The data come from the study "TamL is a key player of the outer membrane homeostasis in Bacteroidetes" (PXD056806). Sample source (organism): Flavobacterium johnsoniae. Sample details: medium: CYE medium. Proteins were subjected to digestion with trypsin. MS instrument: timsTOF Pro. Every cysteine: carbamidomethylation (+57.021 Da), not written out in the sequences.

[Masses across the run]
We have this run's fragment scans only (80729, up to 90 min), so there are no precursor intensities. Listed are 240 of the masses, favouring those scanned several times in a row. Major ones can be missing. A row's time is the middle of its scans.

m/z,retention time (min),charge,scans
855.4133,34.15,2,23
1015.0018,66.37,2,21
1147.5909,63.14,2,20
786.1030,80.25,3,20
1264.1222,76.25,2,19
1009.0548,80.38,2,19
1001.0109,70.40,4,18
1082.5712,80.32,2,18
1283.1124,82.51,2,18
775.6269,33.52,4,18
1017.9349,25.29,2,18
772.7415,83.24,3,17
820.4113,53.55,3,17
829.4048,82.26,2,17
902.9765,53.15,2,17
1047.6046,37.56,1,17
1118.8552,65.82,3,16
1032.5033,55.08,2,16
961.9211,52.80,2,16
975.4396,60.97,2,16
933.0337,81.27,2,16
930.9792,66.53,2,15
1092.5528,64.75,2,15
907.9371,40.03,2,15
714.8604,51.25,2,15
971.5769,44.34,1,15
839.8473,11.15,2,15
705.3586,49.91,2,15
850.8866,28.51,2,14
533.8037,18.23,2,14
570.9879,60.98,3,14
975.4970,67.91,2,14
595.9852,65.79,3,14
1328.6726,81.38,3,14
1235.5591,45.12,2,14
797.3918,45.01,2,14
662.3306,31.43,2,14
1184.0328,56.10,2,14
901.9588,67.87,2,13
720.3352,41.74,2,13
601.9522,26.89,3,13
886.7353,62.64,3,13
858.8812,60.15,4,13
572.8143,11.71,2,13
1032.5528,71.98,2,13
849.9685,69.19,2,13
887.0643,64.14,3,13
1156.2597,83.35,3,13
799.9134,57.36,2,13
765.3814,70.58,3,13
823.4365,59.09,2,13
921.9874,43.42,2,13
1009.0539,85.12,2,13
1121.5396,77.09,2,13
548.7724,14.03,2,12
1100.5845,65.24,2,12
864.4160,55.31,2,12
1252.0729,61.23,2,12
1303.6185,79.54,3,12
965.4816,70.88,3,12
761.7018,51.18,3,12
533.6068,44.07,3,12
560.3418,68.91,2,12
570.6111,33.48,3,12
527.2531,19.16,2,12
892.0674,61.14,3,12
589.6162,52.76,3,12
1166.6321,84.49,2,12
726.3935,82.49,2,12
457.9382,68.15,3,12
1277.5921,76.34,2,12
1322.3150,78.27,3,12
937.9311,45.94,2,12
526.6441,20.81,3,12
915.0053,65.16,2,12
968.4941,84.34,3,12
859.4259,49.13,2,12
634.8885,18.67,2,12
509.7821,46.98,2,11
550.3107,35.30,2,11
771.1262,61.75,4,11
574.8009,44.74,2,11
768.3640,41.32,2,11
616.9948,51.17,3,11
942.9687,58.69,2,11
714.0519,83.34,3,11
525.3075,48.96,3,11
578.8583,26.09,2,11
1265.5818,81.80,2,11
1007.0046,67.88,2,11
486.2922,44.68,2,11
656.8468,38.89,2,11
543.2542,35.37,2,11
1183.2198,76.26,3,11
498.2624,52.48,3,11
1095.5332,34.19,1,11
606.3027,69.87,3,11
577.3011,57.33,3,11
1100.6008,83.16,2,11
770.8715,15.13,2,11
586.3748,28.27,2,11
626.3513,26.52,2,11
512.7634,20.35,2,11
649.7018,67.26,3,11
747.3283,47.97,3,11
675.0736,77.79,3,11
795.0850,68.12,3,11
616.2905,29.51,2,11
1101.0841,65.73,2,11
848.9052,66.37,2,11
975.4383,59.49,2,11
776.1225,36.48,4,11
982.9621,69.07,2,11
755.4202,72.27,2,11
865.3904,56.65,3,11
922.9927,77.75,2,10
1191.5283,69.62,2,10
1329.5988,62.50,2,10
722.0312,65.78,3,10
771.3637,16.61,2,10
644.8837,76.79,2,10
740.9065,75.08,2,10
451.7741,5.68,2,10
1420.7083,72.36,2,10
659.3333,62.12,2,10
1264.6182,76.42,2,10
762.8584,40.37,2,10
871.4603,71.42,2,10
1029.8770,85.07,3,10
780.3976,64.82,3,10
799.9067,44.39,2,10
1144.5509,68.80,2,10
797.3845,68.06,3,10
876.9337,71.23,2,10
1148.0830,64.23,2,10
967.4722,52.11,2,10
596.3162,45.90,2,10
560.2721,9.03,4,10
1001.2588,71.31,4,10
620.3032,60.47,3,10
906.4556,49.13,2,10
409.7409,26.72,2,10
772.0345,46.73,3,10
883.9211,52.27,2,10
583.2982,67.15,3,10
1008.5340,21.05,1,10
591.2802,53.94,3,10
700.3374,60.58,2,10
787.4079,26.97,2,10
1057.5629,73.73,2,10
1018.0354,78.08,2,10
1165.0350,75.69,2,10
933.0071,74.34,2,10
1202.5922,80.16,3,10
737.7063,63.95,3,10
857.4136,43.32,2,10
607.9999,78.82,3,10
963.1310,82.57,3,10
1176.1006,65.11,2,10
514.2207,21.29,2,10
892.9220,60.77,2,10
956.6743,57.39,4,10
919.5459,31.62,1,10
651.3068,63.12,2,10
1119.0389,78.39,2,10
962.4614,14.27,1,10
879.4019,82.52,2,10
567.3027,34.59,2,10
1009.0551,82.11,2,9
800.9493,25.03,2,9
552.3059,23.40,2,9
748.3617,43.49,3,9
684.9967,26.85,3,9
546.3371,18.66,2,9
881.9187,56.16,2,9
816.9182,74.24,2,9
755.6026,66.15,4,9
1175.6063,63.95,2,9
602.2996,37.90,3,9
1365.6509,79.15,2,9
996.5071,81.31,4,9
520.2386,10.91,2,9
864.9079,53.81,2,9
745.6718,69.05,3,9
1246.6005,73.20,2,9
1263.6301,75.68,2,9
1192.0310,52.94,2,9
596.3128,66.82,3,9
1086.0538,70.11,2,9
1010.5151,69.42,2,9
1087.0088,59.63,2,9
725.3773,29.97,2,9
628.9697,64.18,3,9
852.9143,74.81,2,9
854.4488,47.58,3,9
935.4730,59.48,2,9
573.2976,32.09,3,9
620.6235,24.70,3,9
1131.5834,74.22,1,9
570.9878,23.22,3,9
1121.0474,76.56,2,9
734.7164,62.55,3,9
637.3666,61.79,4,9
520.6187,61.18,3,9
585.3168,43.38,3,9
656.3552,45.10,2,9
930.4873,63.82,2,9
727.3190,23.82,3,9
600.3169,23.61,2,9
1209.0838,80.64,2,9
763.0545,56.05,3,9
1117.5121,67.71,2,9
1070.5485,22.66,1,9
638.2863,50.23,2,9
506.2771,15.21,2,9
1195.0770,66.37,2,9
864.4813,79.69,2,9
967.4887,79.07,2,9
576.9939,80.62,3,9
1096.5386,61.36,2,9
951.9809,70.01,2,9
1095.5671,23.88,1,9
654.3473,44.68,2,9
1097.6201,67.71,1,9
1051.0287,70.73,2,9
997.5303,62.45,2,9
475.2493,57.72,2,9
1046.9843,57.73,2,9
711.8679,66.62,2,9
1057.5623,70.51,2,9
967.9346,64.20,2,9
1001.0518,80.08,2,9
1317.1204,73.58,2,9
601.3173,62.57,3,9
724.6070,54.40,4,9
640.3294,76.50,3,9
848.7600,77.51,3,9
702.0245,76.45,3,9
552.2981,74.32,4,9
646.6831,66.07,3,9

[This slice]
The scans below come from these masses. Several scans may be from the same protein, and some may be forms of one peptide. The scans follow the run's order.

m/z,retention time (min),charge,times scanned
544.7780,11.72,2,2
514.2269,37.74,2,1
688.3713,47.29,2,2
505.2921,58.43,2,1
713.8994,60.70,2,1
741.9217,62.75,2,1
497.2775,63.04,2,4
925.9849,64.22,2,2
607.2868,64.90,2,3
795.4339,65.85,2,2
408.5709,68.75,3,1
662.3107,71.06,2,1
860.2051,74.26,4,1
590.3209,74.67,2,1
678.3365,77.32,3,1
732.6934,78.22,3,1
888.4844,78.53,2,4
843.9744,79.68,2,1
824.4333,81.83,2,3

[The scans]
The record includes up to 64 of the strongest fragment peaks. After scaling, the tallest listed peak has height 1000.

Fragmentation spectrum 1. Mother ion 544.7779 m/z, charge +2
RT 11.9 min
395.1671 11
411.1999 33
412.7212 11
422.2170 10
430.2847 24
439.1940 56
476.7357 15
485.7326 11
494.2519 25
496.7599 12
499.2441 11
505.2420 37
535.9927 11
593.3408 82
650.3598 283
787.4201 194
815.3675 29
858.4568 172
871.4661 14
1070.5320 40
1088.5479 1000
Peak annotations:
* 787.42 = y7
* 858.46 = y8
* 494.25 = y9^2
* 485.73 = y9-NH3^2
* 1088.55 = prec
What it could be: {"TEAAM(+15.99)THLAK": "highly likely"}
Source protein: Pseudouridine synthase (SAMN05444388_10430, A0A1M5M353)

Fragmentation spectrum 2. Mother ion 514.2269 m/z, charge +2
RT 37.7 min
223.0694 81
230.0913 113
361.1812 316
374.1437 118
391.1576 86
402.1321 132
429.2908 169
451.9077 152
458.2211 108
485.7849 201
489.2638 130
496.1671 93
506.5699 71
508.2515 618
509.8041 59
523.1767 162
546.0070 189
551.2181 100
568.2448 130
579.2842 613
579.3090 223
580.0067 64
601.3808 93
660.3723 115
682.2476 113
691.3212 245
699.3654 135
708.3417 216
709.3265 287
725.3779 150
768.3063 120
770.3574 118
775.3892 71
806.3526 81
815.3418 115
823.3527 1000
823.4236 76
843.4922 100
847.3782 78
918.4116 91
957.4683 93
Peak annotations:
* 361.18 = y3
* 508.25 = y4
* 579.28 = y5
* 823.35 = y7
What it could be: {"GFDEAFGER": "almost certain"}
Source protein: Glucose-6-phosphate 1-dehydrogenase (zwf, A5FAH4)

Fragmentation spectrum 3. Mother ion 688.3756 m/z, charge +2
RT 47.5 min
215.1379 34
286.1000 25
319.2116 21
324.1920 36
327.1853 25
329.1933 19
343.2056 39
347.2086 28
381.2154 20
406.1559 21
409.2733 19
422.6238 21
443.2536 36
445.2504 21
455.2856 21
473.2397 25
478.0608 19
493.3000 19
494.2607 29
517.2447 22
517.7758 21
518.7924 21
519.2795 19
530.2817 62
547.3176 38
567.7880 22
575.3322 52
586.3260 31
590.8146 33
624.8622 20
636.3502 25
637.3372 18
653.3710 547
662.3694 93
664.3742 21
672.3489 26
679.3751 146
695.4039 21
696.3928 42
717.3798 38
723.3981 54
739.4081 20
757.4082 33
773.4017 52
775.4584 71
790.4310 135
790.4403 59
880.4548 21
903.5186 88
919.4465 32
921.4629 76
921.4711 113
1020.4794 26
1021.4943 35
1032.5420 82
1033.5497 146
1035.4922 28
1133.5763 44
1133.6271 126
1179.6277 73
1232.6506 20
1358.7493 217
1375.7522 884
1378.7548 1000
Peak annotations:
* 653.37 = y6
* 327.19 = y6^2
* 790.43 = y7
* 921.47 = y8
* 517.78 = y9^2
* 1133.63 = y10
* 455.29 = b4
* 586.33 = b5
* 636.35 = y6-NH3
* 773.40 = y7-NH3
* 324.19 = b3-H2O
* 215.14 = a2
* 679.38 = prec-H2O^2
* 1375.75 = prec
What it could be: {"EIVIMHPGPINR": "highly likely"}
Source protein: Aspartate carbamoyltransferase catalytic subunit (pyrB, A5FB79)

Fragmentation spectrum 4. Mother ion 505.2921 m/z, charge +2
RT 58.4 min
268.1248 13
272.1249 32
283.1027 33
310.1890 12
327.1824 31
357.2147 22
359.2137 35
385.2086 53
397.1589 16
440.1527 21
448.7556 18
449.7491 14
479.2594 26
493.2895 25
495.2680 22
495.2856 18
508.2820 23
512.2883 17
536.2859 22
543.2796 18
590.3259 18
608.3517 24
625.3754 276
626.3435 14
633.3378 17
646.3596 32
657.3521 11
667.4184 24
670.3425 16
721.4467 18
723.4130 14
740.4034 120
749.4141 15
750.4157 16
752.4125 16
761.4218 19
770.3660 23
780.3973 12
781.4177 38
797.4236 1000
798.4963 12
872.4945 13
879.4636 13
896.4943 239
Peak annotations:
* 512.29 = y4
* 625.38 = y5
* 740.40 = y6
* 797.42 = y7
* 896.49 = y8
* 448.76 = y8^2
* 385.21 = b4
* 495.27 = y4-NH3
* 608.35 = y5-NH3
* 780.40 = y7-NH3
* 879.46 = y8-NH3
* 357.21 = a4
* 272.12 = int VGD
* 479.26 = int DILH
What it could be: {"IVGDILHSR": "almost certain"}
Source protein: Aspartate carbamoyltransferase catalytic subunit (pyrB, A5FB79)

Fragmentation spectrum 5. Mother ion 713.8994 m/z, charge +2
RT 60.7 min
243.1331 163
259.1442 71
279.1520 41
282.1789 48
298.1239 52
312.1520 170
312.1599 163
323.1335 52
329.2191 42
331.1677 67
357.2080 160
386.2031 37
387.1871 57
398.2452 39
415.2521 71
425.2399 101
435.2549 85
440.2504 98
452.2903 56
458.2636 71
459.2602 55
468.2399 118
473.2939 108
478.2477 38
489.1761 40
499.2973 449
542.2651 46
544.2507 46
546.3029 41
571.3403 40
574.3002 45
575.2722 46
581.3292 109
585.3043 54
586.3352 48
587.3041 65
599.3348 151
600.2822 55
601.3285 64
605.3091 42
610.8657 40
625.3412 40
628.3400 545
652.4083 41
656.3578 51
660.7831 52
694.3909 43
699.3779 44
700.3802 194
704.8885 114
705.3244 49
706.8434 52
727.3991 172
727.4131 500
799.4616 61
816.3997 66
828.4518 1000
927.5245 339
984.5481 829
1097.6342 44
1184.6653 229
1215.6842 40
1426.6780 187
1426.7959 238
Peak annotations:
* 499.30 = y4
* 628.34 = y5
* 727.41 = y6
* 828.45 = y7
* 927.52 = y8
* 984.55 = y9
* 1097.63 = y10
* 1184.67 = y11
* 243.13 = b2
* 599.33 = b6
* 700.38 = b7
* 799.46 = b8
* 312.15 = b3-H2O
* 425.24 = b4-H2O
* 581.33 = b6-H2O
* 571.34 = a6
* 704.89 = prec-H2O^2
* 1426.80 = prec
* 387.19 = int ESLG
What it could be: {"IESLGVTVEPNLR": "almost certain"}
Source protein: Aspartate carbamoyltransferase catalytic subunit (pyrB, A5FB79)

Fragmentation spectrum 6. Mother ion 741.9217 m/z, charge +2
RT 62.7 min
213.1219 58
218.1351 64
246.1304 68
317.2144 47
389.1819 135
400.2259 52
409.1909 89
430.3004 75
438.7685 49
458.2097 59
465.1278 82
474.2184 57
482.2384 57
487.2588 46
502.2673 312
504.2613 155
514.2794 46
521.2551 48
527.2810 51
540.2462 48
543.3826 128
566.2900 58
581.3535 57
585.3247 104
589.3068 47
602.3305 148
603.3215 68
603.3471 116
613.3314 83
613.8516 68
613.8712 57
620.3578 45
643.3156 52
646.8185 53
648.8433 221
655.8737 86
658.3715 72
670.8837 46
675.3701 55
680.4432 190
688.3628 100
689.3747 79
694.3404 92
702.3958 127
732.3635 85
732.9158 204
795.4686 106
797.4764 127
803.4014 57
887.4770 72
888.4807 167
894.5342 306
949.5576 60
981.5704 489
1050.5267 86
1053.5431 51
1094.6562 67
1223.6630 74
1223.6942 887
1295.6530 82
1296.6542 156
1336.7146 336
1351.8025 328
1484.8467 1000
Peak annotations:
* 317.21 = y3
* 430.30 = y4
* 543.38 = y5
* 680.44 = y6
* 795.47 = y7
* 894.53 = y8
* 981.57 = y9
* 1094.66 = y10
* 1223.69 = y11
* 1351.80 = y12
* 389.18 = b3
* 502.27 = b4
* 589.31 = b5
* 688.36 = b6
* 803.40 = b7
* 1053.54 = b9
* 527.28 = b9^2
* 1223.66 = b11
* 1336.71 = b12
* 438.77 = y8-H2O^2
* 603.35 = y11-H2O^2
* 603.32 = b11-H2O^2
* 732.92 = prec-H2O^2
What it could be: {"MKELSVDHLLGIK": "almost certain"}
Source protein: Aspartate carbamoyltransferase catalytic subunit (pyrB, A5FB79)

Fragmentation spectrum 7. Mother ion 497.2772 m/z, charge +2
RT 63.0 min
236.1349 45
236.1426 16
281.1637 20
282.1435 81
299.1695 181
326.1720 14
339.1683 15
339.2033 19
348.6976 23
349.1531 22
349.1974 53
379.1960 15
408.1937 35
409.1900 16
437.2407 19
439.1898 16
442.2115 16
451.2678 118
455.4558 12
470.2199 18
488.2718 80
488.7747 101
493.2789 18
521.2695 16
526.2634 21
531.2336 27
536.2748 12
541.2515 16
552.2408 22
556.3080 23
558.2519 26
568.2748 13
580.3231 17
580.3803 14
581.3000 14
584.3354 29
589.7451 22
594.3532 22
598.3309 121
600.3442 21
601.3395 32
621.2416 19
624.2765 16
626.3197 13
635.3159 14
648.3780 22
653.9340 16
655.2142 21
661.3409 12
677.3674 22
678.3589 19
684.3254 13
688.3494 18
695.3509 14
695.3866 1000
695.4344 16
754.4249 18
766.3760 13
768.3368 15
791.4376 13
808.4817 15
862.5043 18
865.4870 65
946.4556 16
Peak annotations:
* 451.27 = y3
* 598.33 = y4
* 695.39 = y5
* 808.48 = y6
* 865.49 = y7
* 299.17 = b3
* 580.32 = y4-H2O
* 581.30 = y4-NH3
* 678.36 = y5-NH3
* 791.44 = y6-NH3
* 281.16 = b3-H2O
* 282.14 = b3-NH3
* 379.20 = b4-NH3
* 526.26 = b5-NH3
* 688.35 = b6-H2O
* 488.27 = prec-H2O^2
What it could be: {"QGIPFYLR": "almost certain"}
Source protein: Glucose-6-phosphate 1-dehydrogenase (zwf, A5FAH4)

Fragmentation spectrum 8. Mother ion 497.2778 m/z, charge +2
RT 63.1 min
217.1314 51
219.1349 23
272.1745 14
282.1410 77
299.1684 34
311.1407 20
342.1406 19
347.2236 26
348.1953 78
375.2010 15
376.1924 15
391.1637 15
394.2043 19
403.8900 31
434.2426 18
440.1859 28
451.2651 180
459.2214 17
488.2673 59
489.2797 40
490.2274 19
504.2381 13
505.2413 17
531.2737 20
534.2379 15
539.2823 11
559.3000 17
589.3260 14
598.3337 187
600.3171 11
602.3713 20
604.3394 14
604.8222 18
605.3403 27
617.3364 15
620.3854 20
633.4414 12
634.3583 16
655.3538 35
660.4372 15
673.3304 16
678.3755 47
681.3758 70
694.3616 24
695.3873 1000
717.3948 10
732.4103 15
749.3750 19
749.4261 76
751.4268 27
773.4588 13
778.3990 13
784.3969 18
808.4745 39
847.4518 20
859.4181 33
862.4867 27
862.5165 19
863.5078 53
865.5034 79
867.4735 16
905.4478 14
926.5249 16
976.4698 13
Same precursor as scan 7 and at about the same time. Shared peaks include that scan's b3, y3, y4, y5, y6 and y7.
Peak annotations:
* 451.27 = y3
* 598.33 = y4
* 695.39 = y5
* 348.20 = y5^2
* 808.47 = y6
* 865.50 = y7
* 299.17 = b3
* 434.24 = y3-NH3
* 282.14 = b3-NH3
* 488.27 = prec-H2O^2
* 311.14 = int FY
What it could be: {"QGIPFYLR": "almost certain"}
Source protein: Glucose-6-phosphate 1-dehydrogenase (zwf, A5FAH4)

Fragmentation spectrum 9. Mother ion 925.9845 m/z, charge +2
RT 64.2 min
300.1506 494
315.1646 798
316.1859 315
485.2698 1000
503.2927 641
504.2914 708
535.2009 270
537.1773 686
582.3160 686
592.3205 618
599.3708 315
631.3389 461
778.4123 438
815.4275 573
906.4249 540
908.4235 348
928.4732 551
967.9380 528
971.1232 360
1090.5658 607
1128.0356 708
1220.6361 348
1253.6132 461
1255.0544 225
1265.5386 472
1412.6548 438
Peak annotations:
* 631.34 = y6
* 906.42 = y8
* 1090.57 = y10
* 1253.61 = y11
* 485.27 = b5
* 1220.64 = b11
* 815.43 = b8-NH3
* 315.16 = int LSN
What it could be: {"VALSNIYALQM(+15.99)QGAEVK": "highly likely"}
Source protein: Aspartate carbamoyltransferase catalytic subunit (pyrB, A5FB79)

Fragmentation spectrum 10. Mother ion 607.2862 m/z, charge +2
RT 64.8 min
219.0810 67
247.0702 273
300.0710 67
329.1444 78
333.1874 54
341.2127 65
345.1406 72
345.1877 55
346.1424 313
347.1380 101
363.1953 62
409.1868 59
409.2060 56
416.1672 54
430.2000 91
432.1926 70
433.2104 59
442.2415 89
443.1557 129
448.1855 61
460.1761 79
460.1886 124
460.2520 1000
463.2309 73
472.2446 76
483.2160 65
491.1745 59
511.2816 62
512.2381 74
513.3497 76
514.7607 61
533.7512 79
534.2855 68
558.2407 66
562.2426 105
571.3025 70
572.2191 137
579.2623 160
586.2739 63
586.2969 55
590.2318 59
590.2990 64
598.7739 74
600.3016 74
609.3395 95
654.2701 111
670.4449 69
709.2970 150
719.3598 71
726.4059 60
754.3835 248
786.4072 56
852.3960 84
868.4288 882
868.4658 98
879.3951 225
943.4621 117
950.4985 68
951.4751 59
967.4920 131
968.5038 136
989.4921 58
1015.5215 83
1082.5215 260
Peak annotations:
* 363.20 = y3
* 460.25 = y4
* 754.38 = y6
* 868.43 = y7
* 967.49 = y8
* 1082.52 = y9
* 247.07 = b2
* 346.14 = b3
* 460.19 = b4
* 345.19 = y3-H2O
* 442.24 = y4-H2O
* 590.30 = y5-NH3
* 443.16 = b4-NH3
* 590.23 = b5-NH3
* 219.08 = a2
* 432.19 = a4
* 598.77 = prec-NH3^2
* 329.14 = int DVN
* 409.19 = int NFF
* 968.50 = y8 iso1
What it could be: {"MDVNFFPSTR": "almost certain"}
Source protein: Aspartate carbamoyltransferase catalytic subunit (pyrB, A5FB79)

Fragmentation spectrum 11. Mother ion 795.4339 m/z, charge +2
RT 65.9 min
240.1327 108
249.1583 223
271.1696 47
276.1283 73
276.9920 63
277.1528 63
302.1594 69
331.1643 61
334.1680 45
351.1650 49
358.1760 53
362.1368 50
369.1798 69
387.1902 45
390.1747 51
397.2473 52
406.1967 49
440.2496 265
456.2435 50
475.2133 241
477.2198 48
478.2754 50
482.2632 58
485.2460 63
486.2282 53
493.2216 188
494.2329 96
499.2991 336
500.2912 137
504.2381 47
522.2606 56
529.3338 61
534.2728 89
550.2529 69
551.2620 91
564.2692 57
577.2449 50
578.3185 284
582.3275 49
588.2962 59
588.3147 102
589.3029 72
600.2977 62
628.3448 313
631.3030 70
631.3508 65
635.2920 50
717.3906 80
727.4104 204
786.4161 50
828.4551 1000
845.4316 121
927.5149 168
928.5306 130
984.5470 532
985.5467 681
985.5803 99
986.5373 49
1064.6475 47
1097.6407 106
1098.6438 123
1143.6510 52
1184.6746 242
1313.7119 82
Compared with scan 5, this peptide measures about 163.07 Da heavier. Recurring here: scan 5's y4, y5, y6, y7, y8, y9, y10 and y11. Moved by the same mass: scan 5's b2 to 406.20 (b3 here).
Peak annotations:
* 499.30 = y4
* 628.34 = y5
* 727.41 = y6
* 828.46 = y7
* 927.51 = y8
* 984.55 = y9
* 1097.64 = y10
* 1184.67 = y11
* 1313.71 = y12
* 277.15 = b2
* 406.20 = b3
* 493.22 = b4
* 482.26 = y4-NH3
* 475.21 = b4-H2O
* 588.30 = b5-H2O
* 845.43 = b8-H2O
* 249.16 = a2
* 786.42 = prec-H2O^2
* 387.19 = int ESLG
* 1098.64 = y10 iso1
What it could be: {"YIESLGVTVEPNLR": "almost certain"}
Source protein: Aspartate carbamoyltransferase catalytic subunit (pyrB, A5FB79)

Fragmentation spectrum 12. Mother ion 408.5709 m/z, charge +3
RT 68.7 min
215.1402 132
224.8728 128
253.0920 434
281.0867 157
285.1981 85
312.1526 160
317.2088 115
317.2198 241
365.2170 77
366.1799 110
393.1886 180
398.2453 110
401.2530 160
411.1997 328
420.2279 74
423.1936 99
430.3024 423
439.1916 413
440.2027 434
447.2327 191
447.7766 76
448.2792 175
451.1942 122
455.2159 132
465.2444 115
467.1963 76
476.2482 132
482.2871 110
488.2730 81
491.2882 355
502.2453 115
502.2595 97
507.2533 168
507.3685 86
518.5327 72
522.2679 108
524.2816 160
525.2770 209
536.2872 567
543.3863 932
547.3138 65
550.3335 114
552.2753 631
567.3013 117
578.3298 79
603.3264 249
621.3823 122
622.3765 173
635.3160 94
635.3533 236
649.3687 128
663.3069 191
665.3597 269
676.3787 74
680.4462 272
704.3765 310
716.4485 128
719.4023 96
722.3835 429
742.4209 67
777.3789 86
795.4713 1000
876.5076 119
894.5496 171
Compared with scan 6, this peptide measures about 259.14 Da lighter. Shared peaks include scan 6's y3, y4, y5, y6, y7 and y8.
Peak annotations:
* 317.22 = y3
* 430.30 = y4
* 543.39 = y5
* 680.45 = y6
* 795.47 = y7
* 398.25 = y7^2
* 894.55 = y8
* 447.78 = y8^2
* 491.29 = y9^2
* 482.29 = y9-H2O^2
* 312.15 = b3-H2O
* 663.31 = b6-H2O
* 215.14 = a2
* 366.18 = int DHL
* 439.19 = int SVDH
* 465.24 = int VDHL
What it could be: {"ELSVDHLLGIK": "almost certain"}
Source protein: Aspartate carbamoyltransferase catalytic subunit (pyrB, A5FB79)

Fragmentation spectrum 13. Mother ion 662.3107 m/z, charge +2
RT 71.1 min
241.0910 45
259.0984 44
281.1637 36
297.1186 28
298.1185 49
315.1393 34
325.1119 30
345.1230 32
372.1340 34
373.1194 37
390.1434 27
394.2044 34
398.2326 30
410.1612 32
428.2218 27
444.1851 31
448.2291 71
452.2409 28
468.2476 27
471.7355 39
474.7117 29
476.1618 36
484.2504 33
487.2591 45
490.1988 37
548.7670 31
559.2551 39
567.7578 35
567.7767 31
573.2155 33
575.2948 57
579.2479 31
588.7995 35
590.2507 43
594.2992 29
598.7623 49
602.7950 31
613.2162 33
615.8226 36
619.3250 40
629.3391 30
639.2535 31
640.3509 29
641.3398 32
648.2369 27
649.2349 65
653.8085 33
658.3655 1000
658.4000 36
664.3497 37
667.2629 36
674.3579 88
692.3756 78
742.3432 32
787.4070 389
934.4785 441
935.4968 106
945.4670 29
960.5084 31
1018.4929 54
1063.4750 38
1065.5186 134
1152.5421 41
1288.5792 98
Peak annotations:
* 448.23 = y3
* 658.37 = y5
* 787.41 = y6
* 394.20 = y6^2
* 934.48 = y7
* 1065.52 = y8
* 1152.54 = y9
* 390.14 = b4
* 640.35 = y5-H2O
* 641.34 = y5-NH3
* 567.78 = y9-H2O^2
* 241.09 = b3-H2O
* 372.13 = b4-H2O
* 373.12 = b4-NH3
* 648.24 = b6-H2O
* 649.23 = b6-NH3
* 484.25 = int PLWS
What it could be: {"GNSMFEPLWSR": "almost certain"}
Source protein: Glucose-6-phosphate 1-dehydrogenase (zwf, A5FAH4)

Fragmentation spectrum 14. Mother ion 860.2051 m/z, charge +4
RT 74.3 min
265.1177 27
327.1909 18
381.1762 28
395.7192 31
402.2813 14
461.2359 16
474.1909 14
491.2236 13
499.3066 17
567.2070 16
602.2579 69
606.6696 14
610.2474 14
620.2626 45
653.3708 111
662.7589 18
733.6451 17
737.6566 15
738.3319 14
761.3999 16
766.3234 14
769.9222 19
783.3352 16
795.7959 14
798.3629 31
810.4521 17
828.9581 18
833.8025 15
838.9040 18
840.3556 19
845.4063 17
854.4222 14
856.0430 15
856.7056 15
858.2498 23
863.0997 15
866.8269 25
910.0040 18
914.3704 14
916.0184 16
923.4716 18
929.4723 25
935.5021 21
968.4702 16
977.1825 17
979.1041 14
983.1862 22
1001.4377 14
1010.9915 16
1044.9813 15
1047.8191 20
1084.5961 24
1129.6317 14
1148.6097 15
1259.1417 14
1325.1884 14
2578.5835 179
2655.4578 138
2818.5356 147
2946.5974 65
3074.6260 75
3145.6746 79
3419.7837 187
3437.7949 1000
Peak annotations:
* 499.31 = y4
* 653.37 = y6
* 327.19 = y6^2
* 395.72 = y7^2
* 461.24 = y8^2
* 606.67 = y16^3
* 833.80 = y22^3
* 866.83 = y23^3
* 2655.46 = y24
* 2818.54 = y25
* 2946.60 = y26
* 3074.63 = y27
* 3145.67 = y28
* 620.26 = b5
* 783.34 = b6
* 840.36 = b7
* 854.42 = b15^2
* 1259.14 = b22^2
* 474.19 = b4-H2O
* 602.26 = b5-H2O
* 845.41 = b15-H2O^2
* 265.12 = a2
* 3437.79 = prec
* 491.22 = int YAQQ
What it could be: {"EYAQQYGVDKPLLDSLNKEIVIMHPGPINR": "highly likely"}
Source protein: Aspartate carbamoyltransferase catalytic subunit (pyrB, A5FB79)

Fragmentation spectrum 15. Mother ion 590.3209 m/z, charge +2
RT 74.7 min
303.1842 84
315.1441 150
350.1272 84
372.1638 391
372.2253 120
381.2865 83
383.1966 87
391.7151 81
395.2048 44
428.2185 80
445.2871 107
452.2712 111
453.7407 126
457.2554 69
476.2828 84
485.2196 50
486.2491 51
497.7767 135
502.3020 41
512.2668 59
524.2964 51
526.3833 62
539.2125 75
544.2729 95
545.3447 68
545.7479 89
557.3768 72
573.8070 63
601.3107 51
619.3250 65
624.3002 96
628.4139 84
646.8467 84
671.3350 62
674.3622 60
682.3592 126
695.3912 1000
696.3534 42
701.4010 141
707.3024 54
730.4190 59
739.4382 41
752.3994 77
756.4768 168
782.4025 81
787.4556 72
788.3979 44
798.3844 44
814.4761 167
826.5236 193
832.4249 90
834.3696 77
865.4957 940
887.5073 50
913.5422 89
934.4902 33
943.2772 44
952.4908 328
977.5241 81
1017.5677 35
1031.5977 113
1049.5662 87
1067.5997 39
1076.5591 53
Peak annotations:
* 695.39 = y5
* 865.50 = y7
* 315.14 = b2
* 372.16 = b3
What it could be: {"WQGIPFYLR": "more likely than not"}
Source protein: Glucose-6-phosphate 1-dehydrogenase (zwf, A5FAH4), if the peptide is right
Probably mixed in: FGAFQALIGVR (2+), giving y5 557.38, y6 628.41, y7 756.48, y10 1031.60

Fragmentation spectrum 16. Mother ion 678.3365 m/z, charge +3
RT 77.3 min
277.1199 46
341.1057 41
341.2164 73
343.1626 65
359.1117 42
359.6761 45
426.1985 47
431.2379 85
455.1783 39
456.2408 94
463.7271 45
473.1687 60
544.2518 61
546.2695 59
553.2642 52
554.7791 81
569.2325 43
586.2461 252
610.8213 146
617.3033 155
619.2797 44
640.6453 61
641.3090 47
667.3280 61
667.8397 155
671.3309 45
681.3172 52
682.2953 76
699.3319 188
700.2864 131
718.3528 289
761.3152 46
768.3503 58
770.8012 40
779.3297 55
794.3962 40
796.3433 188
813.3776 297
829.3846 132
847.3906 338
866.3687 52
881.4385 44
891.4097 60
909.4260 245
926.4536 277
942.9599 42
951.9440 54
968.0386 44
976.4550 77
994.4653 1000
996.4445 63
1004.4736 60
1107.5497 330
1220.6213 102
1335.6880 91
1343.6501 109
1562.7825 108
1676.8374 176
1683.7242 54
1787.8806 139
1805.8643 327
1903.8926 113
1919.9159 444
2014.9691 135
Peak annotations:
* 431.24 = y3
* 546.27 = y4
* 617.30 = y5
* 718.35 = y6
* 359.68 = y6^2
* 847.39 = y7
* 994.47 = y8
* 1107.55 = y9
* 1220.62 = y10
* 610.82 = y10^2
* 667.84 = y11^2
* 1562.78 = y13
* 1676.84 = y14
* 1805.86 = y15
* 1919.92 = y16
* 640.65 = y16^3
* 586.25 = b5
* 699.33 = b6
* 813.38 = b7
* 926.45 = b8
* 829.38 = y7-H2O
* 976.46 = y8-H2O
* 1787.88 = y15-H2O
* 951.94 = y16-NH3^2
* 681.32 = b6-H2O
* 682.30 = b6-NH3
* 796.34 = b7-NH3
* 909.43 = b8-NH3
* 671.33 = a6
* 277.12 = int FE
* 341.22 = int INL
* 343.16 = int NDI
What it could be: {"INENDINLIFETADHFK": "almost certain"}
Source protein: Aspartate carbamoyltransferase catalytic subunit (pyrB, A5FB79)

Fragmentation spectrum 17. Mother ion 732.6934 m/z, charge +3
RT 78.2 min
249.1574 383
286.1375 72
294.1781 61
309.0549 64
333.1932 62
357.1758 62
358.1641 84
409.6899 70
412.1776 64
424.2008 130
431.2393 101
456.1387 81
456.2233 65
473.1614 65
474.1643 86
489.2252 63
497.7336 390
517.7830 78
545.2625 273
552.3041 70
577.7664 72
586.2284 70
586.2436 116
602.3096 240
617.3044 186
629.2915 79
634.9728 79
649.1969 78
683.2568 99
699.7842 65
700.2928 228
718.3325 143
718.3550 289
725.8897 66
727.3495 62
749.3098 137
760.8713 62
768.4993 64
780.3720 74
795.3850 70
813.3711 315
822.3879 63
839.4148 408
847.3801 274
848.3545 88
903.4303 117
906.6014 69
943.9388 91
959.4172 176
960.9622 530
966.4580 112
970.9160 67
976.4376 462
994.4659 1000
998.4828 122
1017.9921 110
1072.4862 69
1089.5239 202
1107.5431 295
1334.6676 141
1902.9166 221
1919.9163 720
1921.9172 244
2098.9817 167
Compared with scan 16, the neutral mass is about 163.07 Da heavier. The peaks in common include scan 16's y3, y5, y6, y7, y8, y9 and y16. Moved by the same mass: that scan's b5 to 749.31 (b6 here), b7 to 976.44 (b8 here), b8 to 1089.52 (b9 here).
Peak annotations:
* 294.18 = y2
* 431.24 = y3
* 617.30 = y5
* 718.36 = y6
* 847.38 = y7
* 424.20 = y7^2
* 994.47 = y8
* 497.73 = y8^2
* 1107.54 = y9
* 1334.67 = y11
* 903.43 = y15^2
* 1919.92 = y16
* 749.31 = b6
* 976.44 = b8
* 1089.52 = b9
* 1902.92 = b16
* 489.23 = y8-NH3^2
* 545.26 = y9-H2O^2
* 602.31 = y10-NH3^2
* 959.42 = b8-NH3
* 1072.49 = b9-NH3
* 249.16 = a2
* 357.18 = int INE
* 473.16 = int NEND
What it could be: {"YINENDINLIFETADHFK": "almost certain"}
Source protein: Aspartate carbamoyltransferase catalytic subunit (pyrB, A5FB79)

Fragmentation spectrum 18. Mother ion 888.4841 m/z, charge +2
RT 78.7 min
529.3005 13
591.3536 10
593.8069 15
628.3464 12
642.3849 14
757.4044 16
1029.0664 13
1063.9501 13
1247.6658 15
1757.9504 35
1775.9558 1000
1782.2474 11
Peak annotations:
* 591.35 = y5
* 1247.67 = y11
* 529.30 = b5
* 642.38 = b6
* 757.40 = b7
* 1775.96 = prec
What it could be: {"KGETLIDTVNNILSMK": "highly likely"}
Source protein: Aspartate carbamoyltransferase catalytic subunit (pyrB, A5FB79)

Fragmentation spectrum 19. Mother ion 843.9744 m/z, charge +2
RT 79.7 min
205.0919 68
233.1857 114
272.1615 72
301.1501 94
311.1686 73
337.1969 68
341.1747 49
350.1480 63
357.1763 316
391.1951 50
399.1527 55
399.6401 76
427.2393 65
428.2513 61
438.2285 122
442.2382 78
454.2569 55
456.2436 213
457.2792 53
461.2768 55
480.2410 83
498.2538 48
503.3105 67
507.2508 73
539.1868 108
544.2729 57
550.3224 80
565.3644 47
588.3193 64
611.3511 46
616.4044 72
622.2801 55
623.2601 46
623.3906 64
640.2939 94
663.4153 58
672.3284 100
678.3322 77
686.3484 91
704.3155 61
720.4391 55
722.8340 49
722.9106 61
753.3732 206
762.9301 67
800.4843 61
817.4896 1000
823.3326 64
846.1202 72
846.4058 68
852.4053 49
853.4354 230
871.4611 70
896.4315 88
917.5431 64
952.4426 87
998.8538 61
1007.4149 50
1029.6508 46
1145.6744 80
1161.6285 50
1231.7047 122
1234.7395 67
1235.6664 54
Peak annotations:
* 663.42 = y5
* 720.44 = y6
* 817.49 = y7
* 1029.65 = y9
* 1231.70 = y11
* 722.91 = y13^2
* 357.18 = b3
* 456.24 = b4
* 438.23 = b4-H2O
* 640.29 = b6-H2O
* 753.37 = b7-H2O
* 853.44 = b8-NH3
* 428.25 = a4
* 301.15 = int NVS
What it could be: {"ELNVSDLVPGVYIIR": "almost certain"}
Source protein: Por secretion system C-terminal sorting domain-containing protein (SAMN05444388_11169, A0A1M5TCH5)

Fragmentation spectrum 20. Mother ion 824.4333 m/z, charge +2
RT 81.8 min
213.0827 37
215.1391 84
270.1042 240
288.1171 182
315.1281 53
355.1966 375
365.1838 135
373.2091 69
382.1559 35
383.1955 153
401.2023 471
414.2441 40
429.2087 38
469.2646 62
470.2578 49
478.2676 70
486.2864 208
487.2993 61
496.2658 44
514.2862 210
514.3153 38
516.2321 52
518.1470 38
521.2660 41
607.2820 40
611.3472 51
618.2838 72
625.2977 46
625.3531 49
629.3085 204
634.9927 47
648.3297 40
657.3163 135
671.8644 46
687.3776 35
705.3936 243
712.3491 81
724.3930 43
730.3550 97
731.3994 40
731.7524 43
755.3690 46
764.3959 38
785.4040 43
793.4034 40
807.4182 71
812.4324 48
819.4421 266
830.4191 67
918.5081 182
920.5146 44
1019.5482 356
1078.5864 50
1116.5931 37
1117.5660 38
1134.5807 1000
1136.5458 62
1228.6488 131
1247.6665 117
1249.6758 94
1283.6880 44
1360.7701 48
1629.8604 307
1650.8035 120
Against scan 18, this peptide measures about 128.10 Da lighter. Shared peaks include that scan's y11. Shifted by that mass: scan 18's b5 to 401.20 (b4 here), b6 to 514.29 (b5 here), b7 to 629.31 (b6 here).
Peak annotations:
* 365.18 = y3
* 478.27 = y4
* 705.39 = y6
* 819.44 = y7
* 918.51 = y8
* 1019.55 = y9
* 1134.58 = y10
* 1247.67 = y11
* 1360.77 = y12
* 731.40 = y13^2
* 288.12 = b3
* 401.20 = b4
* 514.29 = b5
* 629.31 = b6
* 730.36 = b7
* 1283.69 = b12
* 687.38 = y6-H2O
* 1117.57 = y10-NH3
* 671.86 = y12-H2O^2
* 270.10 = b3-H2O
* 383.20 = b4-H2O
* 712.35 = b7-H2O
* 373.21 = a4
* 215.14 = int TL
* 429.21 = int TVNN
What it could be: {"GETLIDTVNNILSMK": "almost certain"}
Source protein: Aspartate carbamoyltransferase catalytic subunit (pyrB, A5FB79)

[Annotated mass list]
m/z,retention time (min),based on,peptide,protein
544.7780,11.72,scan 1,TEAAM(+15.99)THLAK,Pseudouridine synthase (A0A1M5M353)
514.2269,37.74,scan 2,GFDEAFGER,zwf
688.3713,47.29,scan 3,EIVIMHPGPINR,pyrB
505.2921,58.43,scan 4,IVGDILHSR,pyrB
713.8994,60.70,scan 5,IESLGVTVEPNLR,pyrB
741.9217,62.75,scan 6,MKELSVDHLLGIK,pyrB
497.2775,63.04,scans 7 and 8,QGIPFYLR,zwf
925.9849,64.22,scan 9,VALSNIYALQM(+15.99)QGAEVK,pyrB
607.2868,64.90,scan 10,MDVNFFPSTR,pyrB
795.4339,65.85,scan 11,YIESLGVTVEPNLR,pyrB
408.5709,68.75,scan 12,ELSVDHLLGIK,pyrB
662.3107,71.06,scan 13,GNSMFEPLWSR,zwf
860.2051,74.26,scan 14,EYAQQYGVDKPLLDSLNKEIVIMHPGPINR,pyrB
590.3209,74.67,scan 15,WQGIPFYLR (uncertain),"zwf, if the peptide is right"
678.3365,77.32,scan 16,INENDINLIFETADHFK,pyrB
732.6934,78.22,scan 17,YINENDINLIFETADHFK,pyrB
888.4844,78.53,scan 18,KGETLIDTVNNILSMK,pyrB
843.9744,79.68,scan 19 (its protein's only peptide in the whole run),ELNVSDLVPGVYIIR,Por secretion system C-terminal sorting domain-containing protein (A0A1M5TCH5) (rests on one peptide)
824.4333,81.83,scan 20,GETLIDTVNNILSMK,pyrB

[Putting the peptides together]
- Scans 2, 7, 8 and 13: 3 peptides of Glucose-6-phosphate 1-dehydrogenase (zwf, A5FAH4). These scans cover residues 109-117, 202-212 and 338-345 of its 509 residues. Scan 15 may belong here too.
- Scans 3, 4, 5, 6, 9, 10, 11, 12, 14, 16, 17, 18 and 20: 13 peptides of Aspartate carbamoyltransferase catalytic subunit (pyrB, A5FB79). These scans cover residues 1-31, 87-102, 162-187, 198-211 and 230-269 of its 308 residues.